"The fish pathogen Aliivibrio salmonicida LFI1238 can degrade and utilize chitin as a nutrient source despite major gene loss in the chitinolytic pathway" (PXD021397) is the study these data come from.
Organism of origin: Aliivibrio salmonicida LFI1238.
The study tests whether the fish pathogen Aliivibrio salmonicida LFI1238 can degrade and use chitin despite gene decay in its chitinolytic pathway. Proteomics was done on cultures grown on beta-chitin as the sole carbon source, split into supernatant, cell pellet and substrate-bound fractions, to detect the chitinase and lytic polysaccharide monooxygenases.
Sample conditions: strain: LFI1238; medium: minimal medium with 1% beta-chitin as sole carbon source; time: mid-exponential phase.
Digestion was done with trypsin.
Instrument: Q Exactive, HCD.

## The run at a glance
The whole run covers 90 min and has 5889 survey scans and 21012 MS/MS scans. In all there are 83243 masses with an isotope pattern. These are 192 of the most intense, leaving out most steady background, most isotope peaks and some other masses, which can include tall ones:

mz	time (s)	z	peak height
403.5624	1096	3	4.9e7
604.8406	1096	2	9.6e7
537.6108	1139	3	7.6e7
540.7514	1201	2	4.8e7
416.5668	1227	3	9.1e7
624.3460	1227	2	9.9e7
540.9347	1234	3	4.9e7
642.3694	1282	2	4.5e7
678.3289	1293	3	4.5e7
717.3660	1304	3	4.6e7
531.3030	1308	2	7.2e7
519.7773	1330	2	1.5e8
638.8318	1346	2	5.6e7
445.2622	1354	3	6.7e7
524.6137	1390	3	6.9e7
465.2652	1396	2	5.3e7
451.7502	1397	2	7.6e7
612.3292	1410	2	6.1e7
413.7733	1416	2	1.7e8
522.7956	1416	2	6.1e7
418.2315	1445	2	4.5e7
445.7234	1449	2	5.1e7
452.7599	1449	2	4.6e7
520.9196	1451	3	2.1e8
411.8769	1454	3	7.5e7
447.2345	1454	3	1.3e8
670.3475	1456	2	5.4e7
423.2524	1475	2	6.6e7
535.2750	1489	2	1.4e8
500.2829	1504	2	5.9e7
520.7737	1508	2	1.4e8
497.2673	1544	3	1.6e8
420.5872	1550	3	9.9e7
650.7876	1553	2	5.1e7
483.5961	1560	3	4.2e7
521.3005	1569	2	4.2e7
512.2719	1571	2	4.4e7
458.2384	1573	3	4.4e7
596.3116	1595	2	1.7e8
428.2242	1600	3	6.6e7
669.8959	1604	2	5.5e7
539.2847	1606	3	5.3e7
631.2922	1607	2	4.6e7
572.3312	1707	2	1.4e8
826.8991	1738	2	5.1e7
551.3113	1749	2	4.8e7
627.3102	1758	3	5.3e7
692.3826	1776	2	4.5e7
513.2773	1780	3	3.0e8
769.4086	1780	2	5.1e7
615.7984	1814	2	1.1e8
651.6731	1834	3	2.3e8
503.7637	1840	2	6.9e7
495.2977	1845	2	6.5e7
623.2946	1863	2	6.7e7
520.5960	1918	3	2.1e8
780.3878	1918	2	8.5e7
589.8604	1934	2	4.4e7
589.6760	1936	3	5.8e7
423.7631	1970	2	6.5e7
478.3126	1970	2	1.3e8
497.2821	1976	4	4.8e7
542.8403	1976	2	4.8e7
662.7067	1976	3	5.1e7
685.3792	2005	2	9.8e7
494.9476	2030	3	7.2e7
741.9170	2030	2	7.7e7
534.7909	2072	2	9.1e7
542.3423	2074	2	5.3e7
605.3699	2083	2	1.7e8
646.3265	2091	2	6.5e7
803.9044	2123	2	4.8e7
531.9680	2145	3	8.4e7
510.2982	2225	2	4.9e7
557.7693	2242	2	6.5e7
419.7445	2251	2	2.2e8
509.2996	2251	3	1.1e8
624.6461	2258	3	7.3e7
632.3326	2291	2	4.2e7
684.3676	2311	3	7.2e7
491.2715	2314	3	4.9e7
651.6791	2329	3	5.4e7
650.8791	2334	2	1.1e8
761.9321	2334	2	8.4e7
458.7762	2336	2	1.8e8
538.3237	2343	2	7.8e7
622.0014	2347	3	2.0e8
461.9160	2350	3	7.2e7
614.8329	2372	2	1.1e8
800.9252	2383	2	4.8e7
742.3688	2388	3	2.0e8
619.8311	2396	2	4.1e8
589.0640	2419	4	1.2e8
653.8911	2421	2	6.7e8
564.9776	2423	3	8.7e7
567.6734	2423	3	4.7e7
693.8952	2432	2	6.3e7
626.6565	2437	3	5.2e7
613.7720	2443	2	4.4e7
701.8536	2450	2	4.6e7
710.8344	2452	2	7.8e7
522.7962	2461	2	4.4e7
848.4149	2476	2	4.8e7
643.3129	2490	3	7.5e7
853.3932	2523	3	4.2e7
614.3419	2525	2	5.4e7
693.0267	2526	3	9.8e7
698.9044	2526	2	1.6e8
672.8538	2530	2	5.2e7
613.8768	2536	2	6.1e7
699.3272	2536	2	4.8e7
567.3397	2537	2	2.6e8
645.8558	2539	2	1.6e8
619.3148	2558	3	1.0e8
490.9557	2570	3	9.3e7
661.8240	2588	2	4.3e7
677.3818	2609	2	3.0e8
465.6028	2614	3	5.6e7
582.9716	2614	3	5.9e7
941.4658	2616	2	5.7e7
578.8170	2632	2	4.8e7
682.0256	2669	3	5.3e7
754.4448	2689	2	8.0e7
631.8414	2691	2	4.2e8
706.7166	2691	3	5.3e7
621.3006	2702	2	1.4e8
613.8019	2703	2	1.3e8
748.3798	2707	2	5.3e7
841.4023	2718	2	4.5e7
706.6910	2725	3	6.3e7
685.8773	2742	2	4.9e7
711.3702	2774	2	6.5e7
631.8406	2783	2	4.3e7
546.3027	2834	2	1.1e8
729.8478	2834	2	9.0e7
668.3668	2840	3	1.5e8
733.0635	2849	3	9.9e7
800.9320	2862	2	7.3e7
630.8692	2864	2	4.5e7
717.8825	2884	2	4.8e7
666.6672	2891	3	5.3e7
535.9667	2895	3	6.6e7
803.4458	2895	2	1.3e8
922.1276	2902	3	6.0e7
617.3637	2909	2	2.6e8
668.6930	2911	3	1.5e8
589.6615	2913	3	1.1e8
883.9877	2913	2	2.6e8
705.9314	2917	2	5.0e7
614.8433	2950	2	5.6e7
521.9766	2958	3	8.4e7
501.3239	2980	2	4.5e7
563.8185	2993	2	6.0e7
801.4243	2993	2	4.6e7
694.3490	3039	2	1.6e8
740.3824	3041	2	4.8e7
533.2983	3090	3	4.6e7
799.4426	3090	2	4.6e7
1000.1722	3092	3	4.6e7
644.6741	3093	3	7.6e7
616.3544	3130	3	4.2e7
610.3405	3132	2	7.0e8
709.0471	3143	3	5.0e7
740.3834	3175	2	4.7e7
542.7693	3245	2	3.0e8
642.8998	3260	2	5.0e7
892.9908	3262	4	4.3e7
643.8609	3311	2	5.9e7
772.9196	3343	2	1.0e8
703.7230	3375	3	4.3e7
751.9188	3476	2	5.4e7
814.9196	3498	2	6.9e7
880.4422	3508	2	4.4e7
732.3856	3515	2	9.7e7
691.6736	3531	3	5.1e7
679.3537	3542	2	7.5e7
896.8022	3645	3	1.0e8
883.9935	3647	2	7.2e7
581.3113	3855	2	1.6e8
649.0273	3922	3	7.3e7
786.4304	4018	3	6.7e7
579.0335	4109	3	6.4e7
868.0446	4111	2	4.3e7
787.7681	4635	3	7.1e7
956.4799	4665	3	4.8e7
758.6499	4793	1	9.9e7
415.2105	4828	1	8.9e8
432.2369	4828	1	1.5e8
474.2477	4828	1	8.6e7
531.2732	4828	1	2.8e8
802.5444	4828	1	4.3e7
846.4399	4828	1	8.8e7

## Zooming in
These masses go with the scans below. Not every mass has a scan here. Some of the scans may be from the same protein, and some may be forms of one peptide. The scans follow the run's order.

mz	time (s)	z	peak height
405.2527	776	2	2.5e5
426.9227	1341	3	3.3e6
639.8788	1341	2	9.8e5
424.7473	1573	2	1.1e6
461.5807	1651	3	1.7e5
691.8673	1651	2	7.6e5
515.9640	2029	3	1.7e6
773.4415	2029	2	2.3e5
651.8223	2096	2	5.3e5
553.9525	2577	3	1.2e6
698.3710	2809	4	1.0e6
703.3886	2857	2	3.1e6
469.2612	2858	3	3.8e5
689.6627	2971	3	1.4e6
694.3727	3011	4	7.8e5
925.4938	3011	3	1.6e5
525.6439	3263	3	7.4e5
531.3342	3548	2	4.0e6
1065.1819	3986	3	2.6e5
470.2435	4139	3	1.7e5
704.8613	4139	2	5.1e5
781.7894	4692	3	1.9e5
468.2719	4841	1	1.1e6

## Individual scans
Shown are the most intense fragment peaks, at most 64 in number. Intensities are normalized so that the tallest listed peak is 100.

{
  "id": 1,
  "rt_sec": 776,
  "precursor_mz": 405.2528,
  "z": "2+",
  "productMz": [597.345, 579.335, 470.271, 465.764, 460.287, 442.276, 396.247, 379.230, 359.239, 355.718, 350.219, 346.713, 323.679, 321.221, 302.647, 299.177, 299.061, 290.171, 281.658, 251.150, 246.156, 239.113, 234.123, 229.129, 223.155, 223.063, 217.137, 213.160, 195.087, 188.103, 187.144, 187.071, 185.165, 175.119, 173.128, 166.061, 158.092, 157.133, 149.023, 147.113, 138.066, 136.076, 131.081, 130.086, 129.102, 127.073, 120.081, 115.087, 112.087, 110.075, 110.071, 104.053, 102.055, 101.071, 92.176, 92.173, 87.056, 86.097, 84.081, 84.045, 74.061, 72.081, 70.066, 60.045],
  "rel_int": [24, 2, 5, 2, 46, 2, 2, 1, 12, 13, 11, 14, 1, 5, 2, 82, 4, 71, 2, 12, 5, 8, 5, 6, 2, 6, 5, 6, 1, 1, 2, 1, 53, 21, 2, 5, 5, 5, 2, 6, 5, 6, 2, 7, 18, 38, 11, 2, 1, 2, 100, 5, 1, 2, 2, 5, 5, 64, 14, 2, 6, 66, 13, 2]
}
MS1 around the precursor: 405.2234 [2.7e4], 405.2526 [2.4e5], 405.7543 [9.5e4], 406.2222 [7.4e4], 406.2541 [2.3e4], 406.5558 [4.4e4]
Sequence: VLHTLAR
Confidence in the match: 99%
From: Membrane protein (VSAL_II0322, B6EQU8)
Annotation:
110.071 → imm H
299.177 → y5(2+)
290.171 → y5-H2O(2+)
72.081 → imm V
86.097 → imm L/I
185.165 → a2
460.287 → y4
597.345 → y5
175.119 → y1
346.713 → y6-H2O(2+)
355.718 → y6(2+)
251.150 → internal-LH
359.239 → y3
350.219 → b3
239.113 → internal-HT
213.160 → b2
74.061 → imm T
229.129 → y2-NH3
246.156 → y2
158.092 → y1-NH3
579.335 → y5-H2O
442.276 → y4-H2O
223.155 → internal-LH-CO
396.247 → precursor-H2O(2+)
112.087 → imm R-NH3

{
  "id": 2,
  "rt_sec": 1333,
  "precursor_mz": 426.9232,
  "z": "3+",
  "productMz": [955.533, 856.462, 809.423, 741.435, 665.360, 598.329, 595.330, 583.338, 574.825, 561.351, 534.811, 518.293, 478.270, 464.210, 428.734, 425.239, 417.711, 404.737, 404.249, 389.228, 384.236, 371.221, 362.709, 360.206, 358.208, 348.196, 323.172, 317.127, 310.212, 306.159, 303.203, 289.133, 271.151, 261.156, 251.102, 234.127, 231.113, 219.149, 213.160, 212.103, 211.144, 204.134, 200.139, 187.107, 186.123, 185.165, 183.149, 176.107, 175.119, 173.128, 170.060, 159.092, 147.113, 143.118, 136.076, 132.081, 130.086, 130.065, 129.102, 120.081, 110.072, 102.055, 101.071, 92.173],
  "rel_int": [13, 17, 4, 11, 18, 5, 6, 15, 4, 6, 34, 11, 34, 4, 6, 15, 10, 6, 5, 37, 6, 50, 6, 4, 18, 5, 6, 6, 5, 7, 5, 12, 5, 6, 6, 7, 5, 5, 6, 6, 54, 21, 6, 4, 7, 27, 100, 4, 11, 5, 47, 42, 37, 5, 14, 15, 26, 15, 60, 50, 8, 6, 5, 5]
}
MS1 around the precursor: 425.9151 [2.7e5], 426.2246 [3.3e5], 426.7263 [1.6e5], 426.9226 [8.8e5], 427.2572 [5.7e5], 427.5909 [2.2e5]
Sequence: LPLVDNRLPNK
Confidence in the match: 99%
From: Membrane protein (VSAL_II0322, B6EQU8)
Annotation:
183.149 → a2
129.102 → y1-H2O
211.144 → b2
371.221 → y6(2+)
389.228 → y10(3+)
147.113 → y1
478.270 → y8(2+)
534.811 → y9(2+)
185.165 → internal-LV-CO
130.086 → y1-NH3
358.208 → y3
856.462 → y7
425.239 → internal-PLVD
583.338 → y10(2+)
955.533 → y8
741.435 → y6
428.734 → y7(2+)
212.103 → internal-PN
362.709 → y6-NH3(2+)
213.160 → internal-LV
384.236 → internal-NRL
404.737 → b7(2+)
261.156 → y2
310.212 → internal-PLV
271.151 → internal-NR
574.825 → y10-NH3(2+)

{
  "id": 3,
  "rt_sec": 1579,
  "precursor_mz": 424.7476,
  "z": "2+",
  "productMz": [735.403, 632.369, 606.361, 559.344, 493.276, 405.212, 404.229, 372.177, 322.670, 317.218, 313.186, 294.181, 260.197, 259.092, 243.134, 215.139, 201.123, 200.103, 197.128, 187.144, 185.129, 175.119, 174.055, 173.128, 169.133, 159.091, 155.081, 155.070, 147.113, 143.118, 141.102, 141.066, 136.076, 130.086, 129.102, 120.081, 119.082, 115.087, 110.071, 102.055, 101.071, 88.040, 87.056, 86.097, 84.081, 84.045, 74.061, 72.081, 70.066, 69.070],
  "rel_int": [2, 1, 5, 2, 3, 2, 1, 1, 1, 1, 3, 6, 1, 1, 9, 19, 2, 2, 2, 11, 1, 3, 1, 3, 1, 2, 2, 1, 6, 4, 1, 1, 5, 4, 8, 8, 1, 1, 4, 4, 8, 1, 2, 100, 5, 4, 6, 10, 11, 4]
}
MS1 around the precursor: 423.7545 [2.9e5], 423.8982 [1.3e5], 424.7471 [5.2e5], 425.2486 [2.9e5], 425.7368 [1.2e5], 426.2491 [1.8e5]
Sequence: IELAQFK
Confidence in the match: 99%
From: Protein phosphatase CheZ (cheZ, B6EJB8)
Annotation:
86.097 → imm L/I
215.139 → a2
243.134 → b2
120.081 → imm F
101.071 → imm Q
129.102 → y1-H2O
147.113 → y1
294.181 → y2
84.081 → imm K-NH3
606.361 → y5
84.045 → imm E-H2O
130.086 → y1-NH3
102.055 → imm E
313.186 → internal-LAQ
493.276 → y4
735.403 → y6
200.103 → internal-AQ
405.212 → y3-NH3
404.229 → y3-H2O
185.129 → internal-LA

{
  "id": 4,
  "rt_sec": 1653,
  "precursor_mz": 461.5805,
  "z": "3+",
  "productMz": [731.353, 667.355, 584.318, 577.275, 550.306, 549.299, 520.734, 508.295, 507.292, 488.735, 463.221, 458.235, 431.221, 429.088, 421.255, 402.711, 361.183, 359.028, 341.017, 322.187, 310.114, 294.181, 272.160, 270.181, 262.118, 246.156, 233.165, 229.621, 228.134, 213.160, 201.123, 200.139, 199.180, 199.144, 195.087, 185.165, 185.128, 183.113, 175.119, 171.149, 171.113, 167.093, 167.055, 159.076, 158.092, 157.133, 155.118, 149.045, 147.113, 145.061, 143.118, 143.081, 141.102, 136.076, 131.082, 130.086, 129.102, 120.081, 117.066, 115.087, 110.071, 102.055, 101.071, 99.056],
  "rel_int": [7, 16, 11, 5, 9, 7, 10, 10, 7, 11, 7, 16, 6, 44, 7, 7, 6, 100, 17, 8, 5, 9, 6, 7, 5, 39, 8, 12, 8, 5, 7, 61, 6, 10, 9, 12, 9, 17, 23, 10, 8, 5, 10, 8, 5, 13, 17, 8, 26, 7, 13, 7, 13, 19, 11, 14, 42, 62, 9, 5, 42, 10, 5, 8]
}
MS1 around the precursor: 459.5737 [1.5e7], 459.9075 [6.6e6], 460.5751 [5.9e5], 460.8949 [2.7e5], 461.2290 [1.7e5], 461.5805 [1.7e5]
Sequence: VVAIANDEIPDAR
Confidence in the match: 90%
From: Protein phosphatase CheZ (cheZ, B6EJB8)
Annotation:
246.156 → y2
175.119 → y1
458.235 → y4
229.621 → y4(2+)
199.144 → b2
102.055 → imm E
171.149 → a2
270.181 → b3
361.183 → y3
158.092 → y1-NH3

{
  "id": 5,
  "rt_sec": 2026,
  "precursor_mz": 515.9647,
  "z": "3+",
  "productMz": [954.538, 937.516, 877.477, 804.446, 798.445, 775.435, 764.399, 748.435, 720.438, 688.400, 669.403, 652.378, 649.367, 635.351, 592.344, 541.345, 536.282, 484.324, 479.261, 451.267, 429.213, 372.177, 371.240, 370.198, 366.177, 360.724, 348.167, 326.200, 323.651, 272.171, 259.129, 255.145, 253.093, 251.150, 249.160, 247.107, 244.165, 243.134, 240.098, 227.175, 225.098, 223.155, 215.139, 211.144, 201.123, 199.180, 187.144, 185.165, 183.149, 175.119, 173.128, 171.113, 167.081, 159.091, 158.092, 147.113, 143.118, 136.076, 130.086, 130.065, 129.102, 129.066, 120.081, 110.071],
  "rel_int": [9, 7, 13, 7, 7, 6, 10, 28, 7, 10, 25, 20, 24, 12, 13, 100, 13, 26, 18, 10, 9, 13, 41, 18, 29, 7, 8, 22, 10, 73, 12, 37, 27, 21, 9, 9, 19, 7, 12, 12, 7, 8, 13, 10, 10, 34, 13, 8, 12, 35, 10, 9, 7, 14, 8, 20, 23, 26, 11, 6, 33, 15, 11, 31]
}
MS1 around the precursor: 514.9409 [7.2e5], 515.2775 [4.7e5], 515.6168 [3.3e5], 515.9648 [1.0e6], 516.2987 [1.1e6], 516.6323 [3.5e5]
Sequence: ILDHLGVEQGLVPR
Confidence in the match: 99%
From: Flavin prenyltransferase UbiX (ubiX, B6EPV5)
Annotation:
541.345 → y5
272.171 → y2
371.240 → y3
255.145 → y2-NH3
175.119 → y1
199.180 → a2
110.071 → imm H
366.177 → internal-LDH
748.435 → b7
253.093 → internal-DH
484.324 → y4
669.403 → y6
649.367 → b6
143.118 → internal-LG-CO
251.150 → internal-HL
652.378 → y6-NH3
479.261 → b4
592.344 → b5
877.477 → b8
227.175 → b2
451.267 → a4
171.113 → internal-LG
954.538 → y9
158.092 → y1-NH3
223.155 → internal-HL-CO
225.098 → internal-DH-CO
937.516 → y9-NH3
798.445 → y7
720.438 → a7

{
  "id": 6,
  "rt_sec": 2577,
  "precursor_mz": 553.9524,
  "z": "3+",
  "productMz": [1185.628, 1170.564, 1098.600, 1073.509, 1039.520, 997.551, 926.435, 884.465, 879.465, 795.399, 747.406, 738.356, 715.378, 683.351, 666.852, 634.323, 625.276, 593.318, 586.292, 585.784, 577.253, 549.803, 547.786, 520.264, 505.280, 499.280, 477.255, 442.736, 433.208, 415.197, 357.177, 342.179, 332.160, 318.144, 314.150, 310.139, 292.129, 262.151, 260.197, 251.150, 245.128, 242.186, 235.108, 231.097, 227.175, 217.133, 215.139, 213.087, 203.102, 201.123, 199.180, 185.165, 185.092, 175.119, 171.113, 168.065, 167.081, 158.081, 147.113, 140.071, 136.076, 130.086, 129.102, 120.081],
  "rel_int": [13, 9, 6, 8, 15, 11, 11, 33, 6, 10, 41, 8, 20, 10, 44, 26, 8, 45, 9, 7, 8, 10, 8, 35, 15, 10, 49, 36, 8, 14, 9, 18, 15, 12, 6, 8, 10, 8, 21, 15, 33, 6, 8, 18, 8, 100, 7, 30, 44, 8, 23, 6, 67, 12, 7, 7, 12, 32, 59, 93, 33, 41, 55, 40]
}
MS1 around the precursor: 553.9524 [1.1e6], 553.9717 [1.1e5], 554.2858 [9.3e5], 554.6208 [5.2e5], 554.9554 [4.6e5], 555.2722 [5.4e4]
Sequence: ETPFSTLHLENMLK
Confidence in the match: 99%
From: Flavin prenyltransferase UbiX (ubiX, B6EPV5)
Annotation:
217.133 → internal-PF-CO
147.113 → y1
129.102 → y1-H2O
477.255 → y12(3+)
593.318 → y10(2+)
666.852 → y11(2+)
203.102 → a2
130.086 → y1-NH3
747.406 → y6
120.081 → imm F
442.736 → y7(2+)
884.465 → y7
245.128 → internal-PF
213.087 → b2-H2O
634.323 → y5
260.197 → y2
715.378 → y12(2+)
231.097 → b2
332.160 → internal-PFS
505.280 → y4
251.150 → internal-LH
1185.628 → y10
997.551 → y8
499.280 → y8(2+)
683.351 → internal-PFSTLH
549.803 → y9(2+)
357.177 → internal-LEN
433.208 → internal-TPFS
235.108 → internal-FS
310.139 → b3-H2O
215.139 → internal-TL
242.186 → y2-H2O
1098.600 → y9
314.150 → internal-PFS-H2O

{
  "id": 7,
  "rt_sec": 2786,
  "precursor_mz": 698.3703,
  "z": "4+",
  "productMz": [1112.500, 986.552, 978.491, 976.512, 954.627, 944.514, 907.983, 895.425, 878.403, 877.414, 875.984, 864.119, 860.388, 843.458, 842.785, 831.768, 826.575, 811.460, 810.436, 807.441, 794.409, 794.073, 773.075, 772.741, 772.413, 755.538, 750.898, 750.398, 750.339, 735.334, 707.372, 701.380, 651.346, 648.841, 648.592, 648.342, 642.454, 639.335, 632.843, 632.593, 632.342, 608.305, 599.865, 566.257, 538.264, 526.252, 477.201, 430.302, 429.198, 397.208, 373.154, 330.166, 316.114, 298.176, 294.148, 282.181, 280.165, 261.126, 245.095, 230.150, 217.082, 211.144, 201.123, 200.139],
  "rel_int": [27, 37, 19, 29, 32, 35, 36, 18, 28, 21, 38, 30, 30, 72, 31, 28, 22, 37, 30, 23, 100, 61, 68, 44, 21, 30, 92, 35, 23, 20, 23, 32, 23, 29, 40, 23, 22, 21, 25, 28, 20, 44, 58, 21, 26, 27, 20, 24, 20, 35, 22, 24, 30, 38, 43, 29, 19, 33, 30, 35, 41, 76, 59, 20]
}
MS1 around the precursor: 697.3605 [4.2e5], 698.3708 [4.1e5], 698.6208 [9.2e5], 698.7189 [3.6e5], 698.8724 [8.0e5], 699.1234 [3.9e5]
Sequence: SLPIADELHEGLLQVRPQWNSLM(+15.99)K
Confidence in the match: 90%
From: Protein phosphatase CheZ (cheZ, B6EJB8)
Annotation:
794.409 → y20(3+) 13C
843.458 → y14(2+)
794.073 → y20(3+)
201.123 → b2
608.305 → y5
294.148 → y2
648.592 → y22(4+) 13C
875.984 → y15-CH4SO(2+)
298.176 → b3
811.460 → y14-CH4SO(2+)
907.983 → y15(2+)
230.150 → y2-CH4SO
397.208 → internal-PIAD
864.119 → y22(3+)
316.114 → internal-ADE
282.181 → internal-PIA
976.512 → b9
648.841 → y22(4+) 13C2
831.768 → y21(3+)
526.252 → internal-PIADE
648.342 → y22(4+)
651.346 → y16(3+)
639.335 → internal-PIADEL
429.198 → internal-IADE
280.165 → b3-H2O

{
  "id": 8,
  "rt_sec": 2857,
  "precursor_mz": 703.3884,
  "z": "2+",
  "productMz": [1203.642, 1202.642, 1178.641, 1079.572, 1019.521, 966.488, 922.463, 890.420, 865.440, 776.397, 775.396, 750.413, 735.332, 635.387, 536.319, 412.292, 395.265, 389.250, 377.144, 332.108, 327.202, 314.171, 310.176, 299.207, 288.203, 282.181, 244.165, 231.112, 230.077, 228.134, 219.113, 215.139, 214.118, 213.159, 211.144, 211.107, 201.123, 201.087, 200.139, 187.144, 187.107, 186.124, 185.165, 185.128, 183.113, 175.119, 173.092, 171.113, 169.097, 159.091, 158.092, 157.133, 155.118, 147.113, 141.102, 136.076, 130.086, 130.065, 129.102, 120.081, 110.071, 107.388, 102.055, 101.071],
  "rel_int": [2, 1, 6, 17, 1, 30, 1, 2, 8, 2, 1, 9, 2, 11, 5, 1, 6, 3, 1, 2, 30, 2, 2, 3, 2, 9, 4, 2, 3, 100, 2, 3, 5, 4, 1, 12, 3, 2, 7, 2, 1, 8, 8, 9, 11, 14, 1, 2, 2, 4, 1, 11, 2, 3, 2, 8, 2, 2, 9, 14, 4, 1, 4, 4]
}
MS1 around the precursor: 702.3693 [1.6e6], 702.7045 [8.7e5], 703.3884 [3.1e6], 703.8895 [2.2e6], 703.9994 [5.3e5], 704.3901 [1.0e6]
Sequence: LNVITDDVFTIR
Confidence in the match: 99%
From: Membrane protein (VSAL_II0322, B6EQU8)
Annotation:
228.134 → b2
966.488 → y8
327.202 → b3
1079.572 → y9
175.119 → y1
120.081 → imm F
211.107 → b2-NH3
635.387 → y5
750.413 → y6
185.165 → internal-VI-CO
865.440 → y7
186.124 → internal-NV-CO
200.139 → a2
1178.641 → y10
536.319 → y4
214.118 → internal-NV
213.159 → internal-VI
389.250 → y3
215.139 → internal-IT
299.207 → a3
187.144 → internal-IT-CO
310.176 → b3-NH3
332.108 → internal-TDD
288.203 → y2
158.092 → y1-NH3
Probably mixed in: LAEFDNIVALKDATAELDR, charge 3, m/z 702.03; its peaks: b2 185.128, b3 314.171, y7 775.396, y8 890.420, y11 1202.642

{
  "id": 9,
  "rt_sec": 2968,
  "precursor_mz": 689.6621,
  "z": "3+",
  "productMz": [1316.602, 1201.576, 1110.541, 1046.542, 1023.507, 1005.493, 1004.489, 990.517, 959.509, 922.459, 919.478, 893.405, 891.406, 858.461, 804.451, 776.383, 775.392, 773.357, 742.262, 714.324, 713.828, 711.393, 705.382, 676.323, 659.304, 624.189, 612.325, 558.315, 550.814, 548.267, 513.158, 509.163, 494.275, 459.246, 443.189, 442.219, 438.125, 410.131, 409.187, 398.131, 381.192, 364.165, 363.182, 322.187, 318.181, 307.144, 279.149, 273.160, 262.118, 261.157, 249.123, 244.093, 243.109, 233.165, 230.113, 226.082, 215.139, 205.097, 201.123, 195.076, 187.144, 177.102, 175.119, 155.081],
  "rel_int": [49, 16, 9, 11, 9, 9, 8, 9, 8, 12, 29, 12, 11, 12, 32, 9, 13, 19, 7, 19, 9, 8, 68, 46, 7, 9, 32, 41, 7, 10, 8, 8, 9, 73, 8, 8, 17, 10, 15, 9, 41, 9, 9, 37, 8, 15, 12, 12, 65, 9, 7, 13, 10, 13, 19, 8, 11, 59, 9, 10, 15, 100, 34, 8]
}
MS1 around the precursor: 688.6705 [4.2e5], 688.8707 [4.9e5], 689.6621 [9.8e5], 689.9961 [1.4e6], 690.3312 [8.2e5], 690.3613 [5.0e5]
Sequence: unassigned
Part of the spectrum fits: VGLSTFVPWAM(+15.99)R, charge 2, m/z 690.36; its peaks: y1 175.119, y5 676.323, y6 775.392, y7 922.459, y8 1023.507, y9 1110.541

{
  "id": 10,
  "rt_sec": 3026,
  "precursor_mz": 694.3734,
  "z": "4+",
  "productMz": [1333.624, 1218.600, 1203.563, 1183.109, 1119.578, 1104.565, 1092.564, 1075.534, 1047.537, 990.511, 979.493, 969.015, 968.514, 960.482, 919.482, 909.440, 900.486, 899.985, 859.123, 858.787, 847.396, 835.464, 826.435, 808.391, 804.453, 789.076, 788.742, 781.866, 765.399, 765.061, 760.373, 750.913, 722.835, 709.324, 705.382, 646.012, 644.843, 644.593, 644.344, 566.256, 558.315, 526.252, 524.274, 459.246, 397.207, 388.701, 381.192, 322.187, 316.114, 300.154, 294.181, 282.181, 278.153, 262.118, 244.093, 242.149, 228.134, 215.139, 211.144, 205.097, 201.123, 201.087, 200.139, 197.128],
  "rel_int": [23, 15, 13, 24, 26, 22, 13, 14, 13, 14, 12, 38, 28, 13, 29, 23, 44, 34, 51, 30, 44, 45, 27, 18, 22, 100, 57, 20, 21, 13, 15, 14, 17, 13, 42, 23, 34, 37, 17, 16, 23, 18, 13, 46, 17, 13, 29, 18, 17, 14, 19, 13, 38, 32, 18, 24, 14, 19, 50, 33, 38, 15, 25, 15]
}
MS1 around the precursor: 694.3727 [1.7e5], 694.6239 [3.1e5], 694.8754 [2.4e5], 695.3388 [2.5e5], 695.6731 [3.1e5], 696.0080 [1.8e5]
Against scan 7, the neutral mass is about 15.99 Da lighter. Shared peaks include scan 7's b2. Moved by the same mass, divided by the ion's charge: that scan's y2 to 278.153, y14(2+) to 835.464, y15(2+) to 899.985, y16(3+) to 646.012, y20(3+) to 788.742.
Sequence: SLPIADELHEGLLQVRPQWNSLMK
Confidence in the match: 90%
From: Protein phosphatase CheZ (cheZ, B6EJB8)
Annotation:
789.076 → y20(3+) 13C
788.742 → y20(3+)
859.123 → y22(3+) 13C
835.464 → y14(2+)
900.486 → y15(2+) 13C
278.153 → y2
969.015 → y16(2+) 13C
201.123 → b2
644.593 → y22(4+) 13C
899.985 → y15(2+)
644.843 → y22(4+) 13C2
858.787 → y22(3+)
968.514 → y16(2+)
826.435 → y21(3+)
646.012 → y16(3+)
765.399 → y19(3+) 13C
526.252 → internal-PIADE
644.344 → y22(4+)
397.207 → internal-PIAD
316.114 → internal-ADE
760.373 → y6-H2O
300.154 → internal-IAD
282.181 → internal-PIA
765.061 → y19(3+)

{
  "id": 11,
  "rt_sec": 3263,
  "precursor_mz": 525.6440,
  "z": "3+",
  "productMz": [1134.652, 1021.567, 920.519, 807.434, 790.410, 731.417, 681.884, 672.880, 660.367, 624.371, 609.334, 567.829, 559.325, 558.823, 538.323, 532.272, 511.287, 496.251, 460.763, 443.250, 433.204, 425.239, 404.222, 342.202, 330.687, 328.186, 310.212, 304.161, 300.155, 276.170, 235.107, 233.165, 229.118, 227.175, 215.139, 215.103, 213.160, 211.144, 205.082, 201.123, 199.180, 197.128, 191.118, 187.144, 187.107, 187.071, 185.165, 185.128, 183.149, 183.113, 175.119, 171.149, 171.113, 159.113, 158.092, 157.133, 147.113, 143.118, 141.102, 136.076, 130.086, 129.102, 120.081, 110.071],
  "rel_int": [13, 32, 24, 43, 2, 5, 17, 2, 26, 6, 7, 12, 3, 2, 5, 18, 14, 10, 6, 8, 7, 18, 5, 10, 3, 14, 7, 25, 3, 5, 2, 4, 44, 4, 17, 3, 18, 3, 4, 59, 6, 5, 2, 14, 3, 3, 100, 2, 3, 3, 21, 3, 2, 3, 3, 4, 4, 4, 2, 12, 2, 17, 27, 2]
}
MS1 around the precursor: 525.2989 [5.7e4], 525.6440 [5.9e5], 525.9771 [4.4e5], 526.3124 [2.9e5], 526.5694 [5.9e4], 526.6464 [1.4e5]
Sequence: LVDILTLFKVEER
Confidence in the match: 99%
From: Protein phosphatase CheZ (cheZ, B6EJB8)
Annotation:
185.165 → a2
201.123 → internal-DI-CO
229.118 → internal-DI
807.434 → y6
1021.567 → y8
120.081 → imm F
660.367 → y5
304.161 → y2
920.519 → y7
175.119 → y1
213.160 → b2
532.272 → y4
681.884 → y11(2+)
215.139 → internal-LT
511.287 → y8(2+)
187.144 → internal-LT-CO
328.186 → b3
1134.652 → y9
567.829 → y9(2+)
342.202 → internal-DIL
443.250 → internal-DILT
433.204 → y3
199.180 → internal-IL-CO
460.763 → y7(2+)
624.371 → y10(2+)
404.222 → y6(2+)
276.170 → internal-FK
731.417 → y12(2+)
197.128 → internal-LT-H2O
227.175 → internal-IL
330.687 → y5(2+)
215.103 → internal-VD
559.325 → y9-H2O(2+) 13C
158.092 → y1-NH3
187.107 → internal-VD-CO
790.410 → y6-NH3
558.823 → y9-H2O(2+)
672.880 → y11-H2O(2+)

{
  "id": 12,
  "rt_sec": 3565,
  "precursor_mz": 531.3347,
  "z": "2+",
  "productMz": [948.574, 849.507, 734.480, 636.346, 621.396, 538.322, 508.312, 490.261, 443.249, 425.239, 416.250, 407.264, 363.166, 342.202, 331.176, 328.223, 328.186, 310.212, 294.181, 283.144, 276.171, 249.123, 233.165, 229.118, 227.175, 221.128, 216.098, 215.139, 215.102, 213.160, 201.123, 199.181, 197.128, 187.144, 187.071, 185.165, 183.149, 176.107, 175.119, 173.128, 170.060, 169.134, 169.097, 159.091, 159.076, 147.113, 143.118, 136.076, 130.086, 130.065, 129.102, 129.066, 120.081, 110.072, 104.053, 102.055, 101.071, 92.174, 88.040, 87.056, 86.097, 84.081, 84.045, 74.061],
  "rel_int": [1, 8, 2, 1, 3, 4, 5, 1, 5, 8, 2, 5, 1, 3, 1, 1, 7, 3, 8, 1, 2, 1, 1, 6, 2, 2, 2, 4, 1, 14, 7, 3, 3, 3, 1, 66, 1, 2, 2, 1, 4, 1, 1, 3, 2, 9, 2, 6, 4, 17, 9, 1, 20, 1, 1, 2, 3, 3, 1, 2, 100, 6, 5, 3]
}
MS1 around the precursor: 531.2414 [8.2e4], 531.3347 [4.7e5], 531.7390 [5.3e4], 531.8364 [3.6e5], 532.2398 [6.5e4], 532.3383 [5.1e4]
Compared with scan 11, the neutral mass is about 513.26 Da lighter. The peaks in common include that scan's b2 and b3. Shifted by that mass: that scan's y5 to 147.113 (y1 here), y6 to 294.181 (y2 here), y7 to 407.264 (y3 here), y8 to 508.312 (y4 here), y9 to 621.396 (y5 here).
Sequence: LVDILTLFK
Confidence in the match: 99%
From: Protein phosphatase CheZ (cheZ, B6EJB8)
Annotation:
86.097 → imm L/I
185.165 → a2
120.081 → imm F
213.160 → b2
147.113 → y1
129.102 → y1-H2O
294.181 → y2
849.507 → y7
201.123 → internal-DI-CO
328.186 → b3
84.081 → imm K-NH3
229.118 → internal-DI
508.312 → y4
407.264 → y3
443.249 → internal-DILT
130.086 → y1-NH3
215.139 → internal-LT
621.396 → y5
342.202 → internal-DIL
310.212 → internal-ILT-H2O
199.181 → internal-IL-CO
187.144 → internal-LT-CO
197.128 → internal-LT-H2O
74.061 → imm T
227.175 → internal-IL
416.250 → y7-H2O(2+)
734.480 → y6
276.171 → y2-H2O
948.574 → y8
328.223 → internal-ILT
88.040 → imm D
215.102 → internal-VD

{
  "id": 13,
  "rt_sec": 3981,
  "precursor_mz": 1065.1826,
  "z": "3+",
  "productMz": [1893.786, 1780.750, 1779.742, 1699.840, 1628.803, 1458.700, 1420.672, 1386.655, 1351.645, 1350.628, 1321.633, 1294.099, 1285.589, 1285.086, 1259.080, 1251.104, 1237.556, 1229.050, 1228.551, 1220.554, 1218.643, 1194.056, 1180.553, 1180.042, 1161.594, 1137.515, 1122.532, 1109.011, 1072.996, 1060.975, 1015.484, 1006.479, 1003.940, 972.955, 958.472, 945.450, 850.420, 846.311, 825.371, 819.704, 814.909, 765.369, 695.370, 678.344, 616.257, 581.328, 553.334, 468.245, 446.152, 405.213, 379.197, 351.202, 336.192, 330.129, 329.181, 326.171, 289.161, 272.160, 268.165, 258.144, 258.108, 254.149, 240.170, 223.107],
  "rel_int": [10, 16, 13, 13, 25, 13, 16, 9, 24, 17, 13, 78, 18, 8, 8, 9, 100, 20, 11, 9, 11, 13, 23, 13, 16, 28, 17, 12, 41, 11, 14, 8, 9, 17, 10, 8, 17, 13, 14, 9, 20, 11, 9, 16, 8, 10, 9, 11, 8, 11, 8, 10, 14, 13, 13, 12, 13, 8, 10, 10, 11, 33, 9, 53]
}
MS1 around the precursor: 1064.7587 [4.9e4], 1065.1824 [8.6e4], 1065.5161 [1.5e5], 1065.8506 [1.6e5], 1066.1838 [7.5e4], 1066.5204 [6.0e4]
Sequence: AEGPILNPHEREDAVASQDDVDDLLASLGF
Confidence in the match: 99%
From: Protein phosphatase CheZ (cheZ, B6EJB8)
Annotation:
1237.556 → b23(2+)
1294.099 → b24(2+)
223.107 → y2
1072.996 → b20(2+)
254.149 → internal-LAS-H2O
1628.803 → b15
1180.553 → b22(2+) 13C
814.909 → b15(2+)
1229.050 → b23-NH3(2+)
1285.589 → b24-NH3(2+)
850.420 → b16(2+)
1350.628 → b25(2+)
1122.532 → b21(2+)
678.344 → b7-NH3
1420.672 → b27-H2O(2+)
1015.484 → b19(2+)
336.192 → y3
1699.840 → b16
1458.700 → b13
329.181 → internal-AVAS
330.129 → internal-DDV
1180.042 → b22(2+)
765.369 → b14(2+)
258.108 → b3
1228.551 → b23-H2O(2+)
405.213 → y4-H2O
468.245 → b5
258.144 → internal-VAS
581.328 → b6
268.165 → internal-GPI
695.370 → b7
553.334 → a6
1006.479 → b19-H2O(2+)
446.152 → internal-SQDD
1285.086 → b24-H2O(2+)
272.160 → internal-LAS

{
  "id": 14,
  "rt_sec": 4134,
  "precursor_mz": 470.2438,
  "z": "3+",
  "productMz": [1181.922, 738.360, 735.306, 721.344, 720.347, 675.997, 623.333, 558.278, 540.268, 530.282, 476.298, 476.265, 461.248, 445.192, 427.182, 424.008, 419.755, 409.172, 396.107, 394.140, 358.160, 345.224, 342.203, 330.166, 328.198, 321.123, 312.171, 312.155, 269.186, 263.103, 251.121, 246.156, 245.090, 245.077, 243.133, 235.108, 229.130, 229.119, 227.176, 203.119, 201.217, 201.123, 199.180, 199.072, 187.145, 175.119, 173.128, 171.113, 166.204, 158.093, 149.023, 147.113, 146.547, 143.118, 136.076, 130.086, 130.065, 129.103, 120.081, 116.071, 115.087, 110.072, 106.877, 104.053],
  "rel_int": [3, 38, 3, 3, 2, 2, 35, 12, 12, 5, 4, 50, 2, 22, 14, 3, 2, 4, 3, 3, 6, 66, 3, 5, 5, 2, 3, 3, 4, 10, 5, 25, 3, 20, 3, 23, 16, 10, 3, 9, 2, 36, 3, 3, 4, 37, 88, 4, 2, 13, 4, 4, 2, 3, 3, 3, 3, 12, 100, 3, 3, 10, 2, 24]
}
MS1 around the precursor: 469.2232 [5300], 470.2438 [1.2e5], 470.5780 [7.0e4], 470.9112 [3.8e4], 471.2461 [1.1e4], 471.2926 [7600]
Sequence: SIEDLIDFMVAR
Confidence in the match: 99%
From: Flavin prenyltransferase UbiX (ubiX, B6EPV5)
Annotation:
120.081 → imm F
173.128 → a2
345.224 → y3
476.265 → y4
738.360 → y6
175.119 → y1
201.123 → b2
623.333 → y5
246.156 → y2
104.053 → imm M
235.108 → internal-DF-CO
445.192 → b4
245.077 → internal-ED
229.130 → y2-NH3
427.182 → b4-H2O
158.093 → y1-NH3
558.278 → b5
540.268 → b5-H2O
229.119 → internal-DL
263.103 → internal-DF
358.160 → internal-IED
530.282 → a5
330.166 → b3
328.198 → y3-NH3
171.113 → internal-VA
199.180 → internal-LI-CO
394.140 → internal-DFM
227.176 → internal-LI
312.155 → b3-H2O
312.171 → y5(2+)
342.203 → internal-DLI
243.133 → internal-IE
143.118 → internal-VA-CO
720.347 → y6-H2O

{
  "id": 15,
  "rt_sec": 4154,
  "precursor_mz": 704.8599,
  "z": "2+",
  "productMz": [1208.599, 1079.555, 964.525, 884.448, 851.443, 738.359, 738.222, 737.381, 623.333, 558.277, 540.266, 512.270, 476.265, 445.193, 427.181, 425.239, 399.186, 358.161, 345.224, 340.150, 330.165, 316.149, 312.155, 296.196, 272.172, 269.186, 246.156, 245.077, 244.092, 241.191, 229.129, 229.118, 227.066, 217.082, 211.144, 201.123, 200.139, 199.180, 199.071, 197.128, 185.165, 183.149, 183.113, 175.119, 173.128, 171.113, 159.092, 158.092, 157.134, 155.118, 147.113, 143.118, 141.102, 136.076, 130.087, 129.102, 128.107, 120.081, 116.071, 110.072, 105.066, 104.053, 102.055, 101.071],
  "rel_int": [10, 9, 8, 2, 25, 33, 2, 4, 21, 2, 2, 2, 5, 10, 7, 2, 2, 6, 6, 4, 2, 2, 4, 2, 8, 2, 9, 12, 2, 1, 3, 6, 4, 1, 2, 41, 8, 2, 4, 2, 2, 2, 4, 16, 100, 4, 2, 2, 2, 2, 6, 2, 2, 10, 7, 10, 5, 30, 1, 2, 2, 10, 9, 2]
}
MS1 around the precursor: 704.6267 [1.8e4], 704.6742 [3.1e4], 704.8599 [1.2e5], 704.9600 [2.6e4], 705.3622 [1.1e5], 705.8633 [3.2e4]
Same neutral mass as scan 14, at another charge and at about the same time. The peaks in common include scan 14's b4, b5, y1, y2, y3, y4, y5 and y6.
Sequence: SIEDLIDFMVAR
Confidence in the match: 99%
From: Flavin prenyltransferase UbiX (ubiX, B6EPV5)
Annotation:
173.128 → a2
201.123 → b2
738.359 → y6
120.081 → imm F
851.443 → y7
623.333 → y5
175.119 → y1
245.077 → internal-ED
445.193 → b4
104.053 → imm M
1208.599 → y10
246.156 → y2
1079.555 → y9
102.055 → imm E
964.525 → y8
427.181 → b4-H2O
229.118 → internal-DL
345.224 → y3
358.161 → internal-IED
476.265 → y4
340.150 → internal-IED-H2O
227.066 → internal-ED-H2O
171.113 → internal-VA
183.113 → b2-H2O
312.155 → b3-H2O
229.129 → y2-NH3
330.165 → b3
558.277 → b5
540.266 → b5-H2O
143.118 → internal-VA-CO
158.092 → y1-NH3
217.082 → internal-ED-CO

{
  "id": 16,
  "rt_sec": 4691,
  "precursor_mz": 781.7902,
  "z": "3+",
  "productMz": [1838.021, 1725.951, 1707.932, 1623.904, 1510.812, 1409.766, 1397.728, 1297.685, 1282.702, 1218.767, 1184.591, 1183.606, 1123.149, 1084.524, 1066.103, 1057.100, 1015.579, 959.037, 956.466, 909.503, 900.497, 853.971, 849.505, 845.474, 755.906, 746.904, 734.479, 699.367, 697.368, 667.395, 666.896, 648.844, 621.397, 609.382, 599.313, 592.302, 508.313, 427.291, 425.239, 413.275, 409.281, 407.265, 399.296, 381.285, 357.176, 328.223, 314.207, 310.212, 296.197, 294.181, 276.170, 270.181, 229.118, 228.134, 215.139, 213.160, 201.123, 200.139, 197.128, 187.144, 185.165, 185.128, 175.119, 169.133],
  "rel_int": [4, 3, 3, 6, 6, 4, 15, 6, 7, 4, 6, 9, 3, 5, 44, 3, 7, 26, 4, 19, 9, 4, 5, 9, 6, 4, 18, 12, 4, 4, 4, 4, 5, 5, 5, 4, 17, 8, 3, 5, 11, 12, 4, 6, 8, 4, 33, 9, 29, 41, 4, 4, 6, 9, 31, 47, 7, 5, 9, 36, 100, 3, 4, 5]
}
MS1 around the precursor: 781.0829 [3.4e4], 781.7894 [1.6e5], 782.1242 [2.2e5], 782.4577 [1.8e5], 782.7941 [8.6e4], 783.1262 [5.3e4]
Against scan 12, the neutral mass is about 1281.69 Da heavier. The peaks in common include that scan's y2, y3, y4, y5, y6 and y7.
Sequence: VITLVQEVEDRLVDILTLFK
Confidence in the match: 99%
From: Protein phosphatase CheZ (cheZ, B6EJB8)
Annotation:
185.165 → a2
213.160 → b2
1066.103 → y18(2+)
294.181 → y2
187.144 → internal-IT-CO
314.207 → b3
215.139 → internal-IT
296.197 → b3-H2O
959.037 → y16(2+)
909.503 → y15(2+)
734.479 → y6
508.313 → y4
407.265 → y3
409.281 → b4-H2O
900.497 → y15-H2O(2+)
310.212 → internal-ITL-H2O
228.134 → internal-VQ
197.128 → internal-IT-H2O
845.474 → y14(2+)
357.176 → internal-VQE
427.291 → b4
1282.702 → b11
201.123 → internal-EV-CO
1015.579 → y17(2+)
229.118 → internal-EV
200.139 → internal-VQ-CO
609.382 → y10(2+)
621.397 → y5
849.505 → y7
667.395 → y11(2+) 13C
276.170 → y2-H2O
666.896 → y11(2+)
328.223 → internal-ITL
399.296 → a4
1057.100 → y18-H2O(2+)

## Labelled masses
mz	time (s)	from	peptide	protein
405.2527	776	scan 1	VLHTLAR	Membrane protein (B6EQU8)
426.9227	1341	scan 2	LPLVDNRLPNK	Membrane protein (B6EQU8)
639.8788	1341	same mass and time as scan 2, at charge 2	LPLVDNRLPNK	Membrane protein (B6EQU8)
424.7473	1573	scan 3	IELAQFK	cheZ
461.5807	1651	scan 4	VVAIANDEIPDAR	cheZ
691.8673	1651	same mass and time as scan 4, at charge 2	VVAIANDEIPDAR	cheZ
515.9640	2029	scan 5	ILDHLGVEQGLVPR	ubiX
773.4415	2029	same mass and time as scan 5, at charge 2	ILDHLGVEQGLVPR	ubiX
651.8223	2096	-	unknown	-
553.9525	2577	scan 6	ETPFSTLHLENMLK	ubiX
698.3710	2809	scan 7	SLPIADELHEGLLQVRPQWNSLM(+15.99)K	cheZ
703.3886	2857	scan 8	LNVITDDVFTIR	Membrane protein (B6EQU8)
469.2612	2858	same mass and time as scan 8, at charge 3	LNVITDDVFTIR	Membrane protein (B6EQU8)
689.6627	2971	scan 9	unknown	-
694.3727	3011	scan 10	SLPIADELHEGLLQVRPQWNSLMK	cheZ
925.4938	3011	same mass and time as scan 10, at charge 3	SLPIADELHEGLLQVRPQWNSLMK	cheZ
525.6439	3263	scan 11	LVDILTLFKVEER	cheZ
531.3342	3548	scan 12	LVDILTLFK	cheZ
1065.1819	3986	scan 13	AEGPILNPHEREDAVASQDDVDDLLASLGF	cheZ
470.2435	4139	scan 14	SIEDLIDFMVAR	ubiX
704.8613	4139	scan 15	SIEDLIDFMVAR	ubiX
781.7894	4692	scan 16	VITLVQEVEDRLVDILTLFK	cheZ
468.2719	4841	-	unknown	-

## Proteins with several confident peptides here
- Scans 1, 2 and 8: 3 peptides of Membrane protein (VSAL_II0322, B6EQU8). These scans cover residues 111-122 and 126-143 of its 439 residues.
- Scans 3, 4, 7, 10, 11, 12, 13 and 16: 7 peptides of Protein phosphatase CheZ (cheZ, B6EJB8). These scans cover residues 61-73, 97-120, 123-129, 173-196 and 210-239 of its 239 residues.
- Scans 5, 6, 14 and 15: 3 peptides of Flavin prenyltransferase UbiX (ubiX, B6EPV5). These scans cover residues 141-154 and 175-200 of its 209 residues.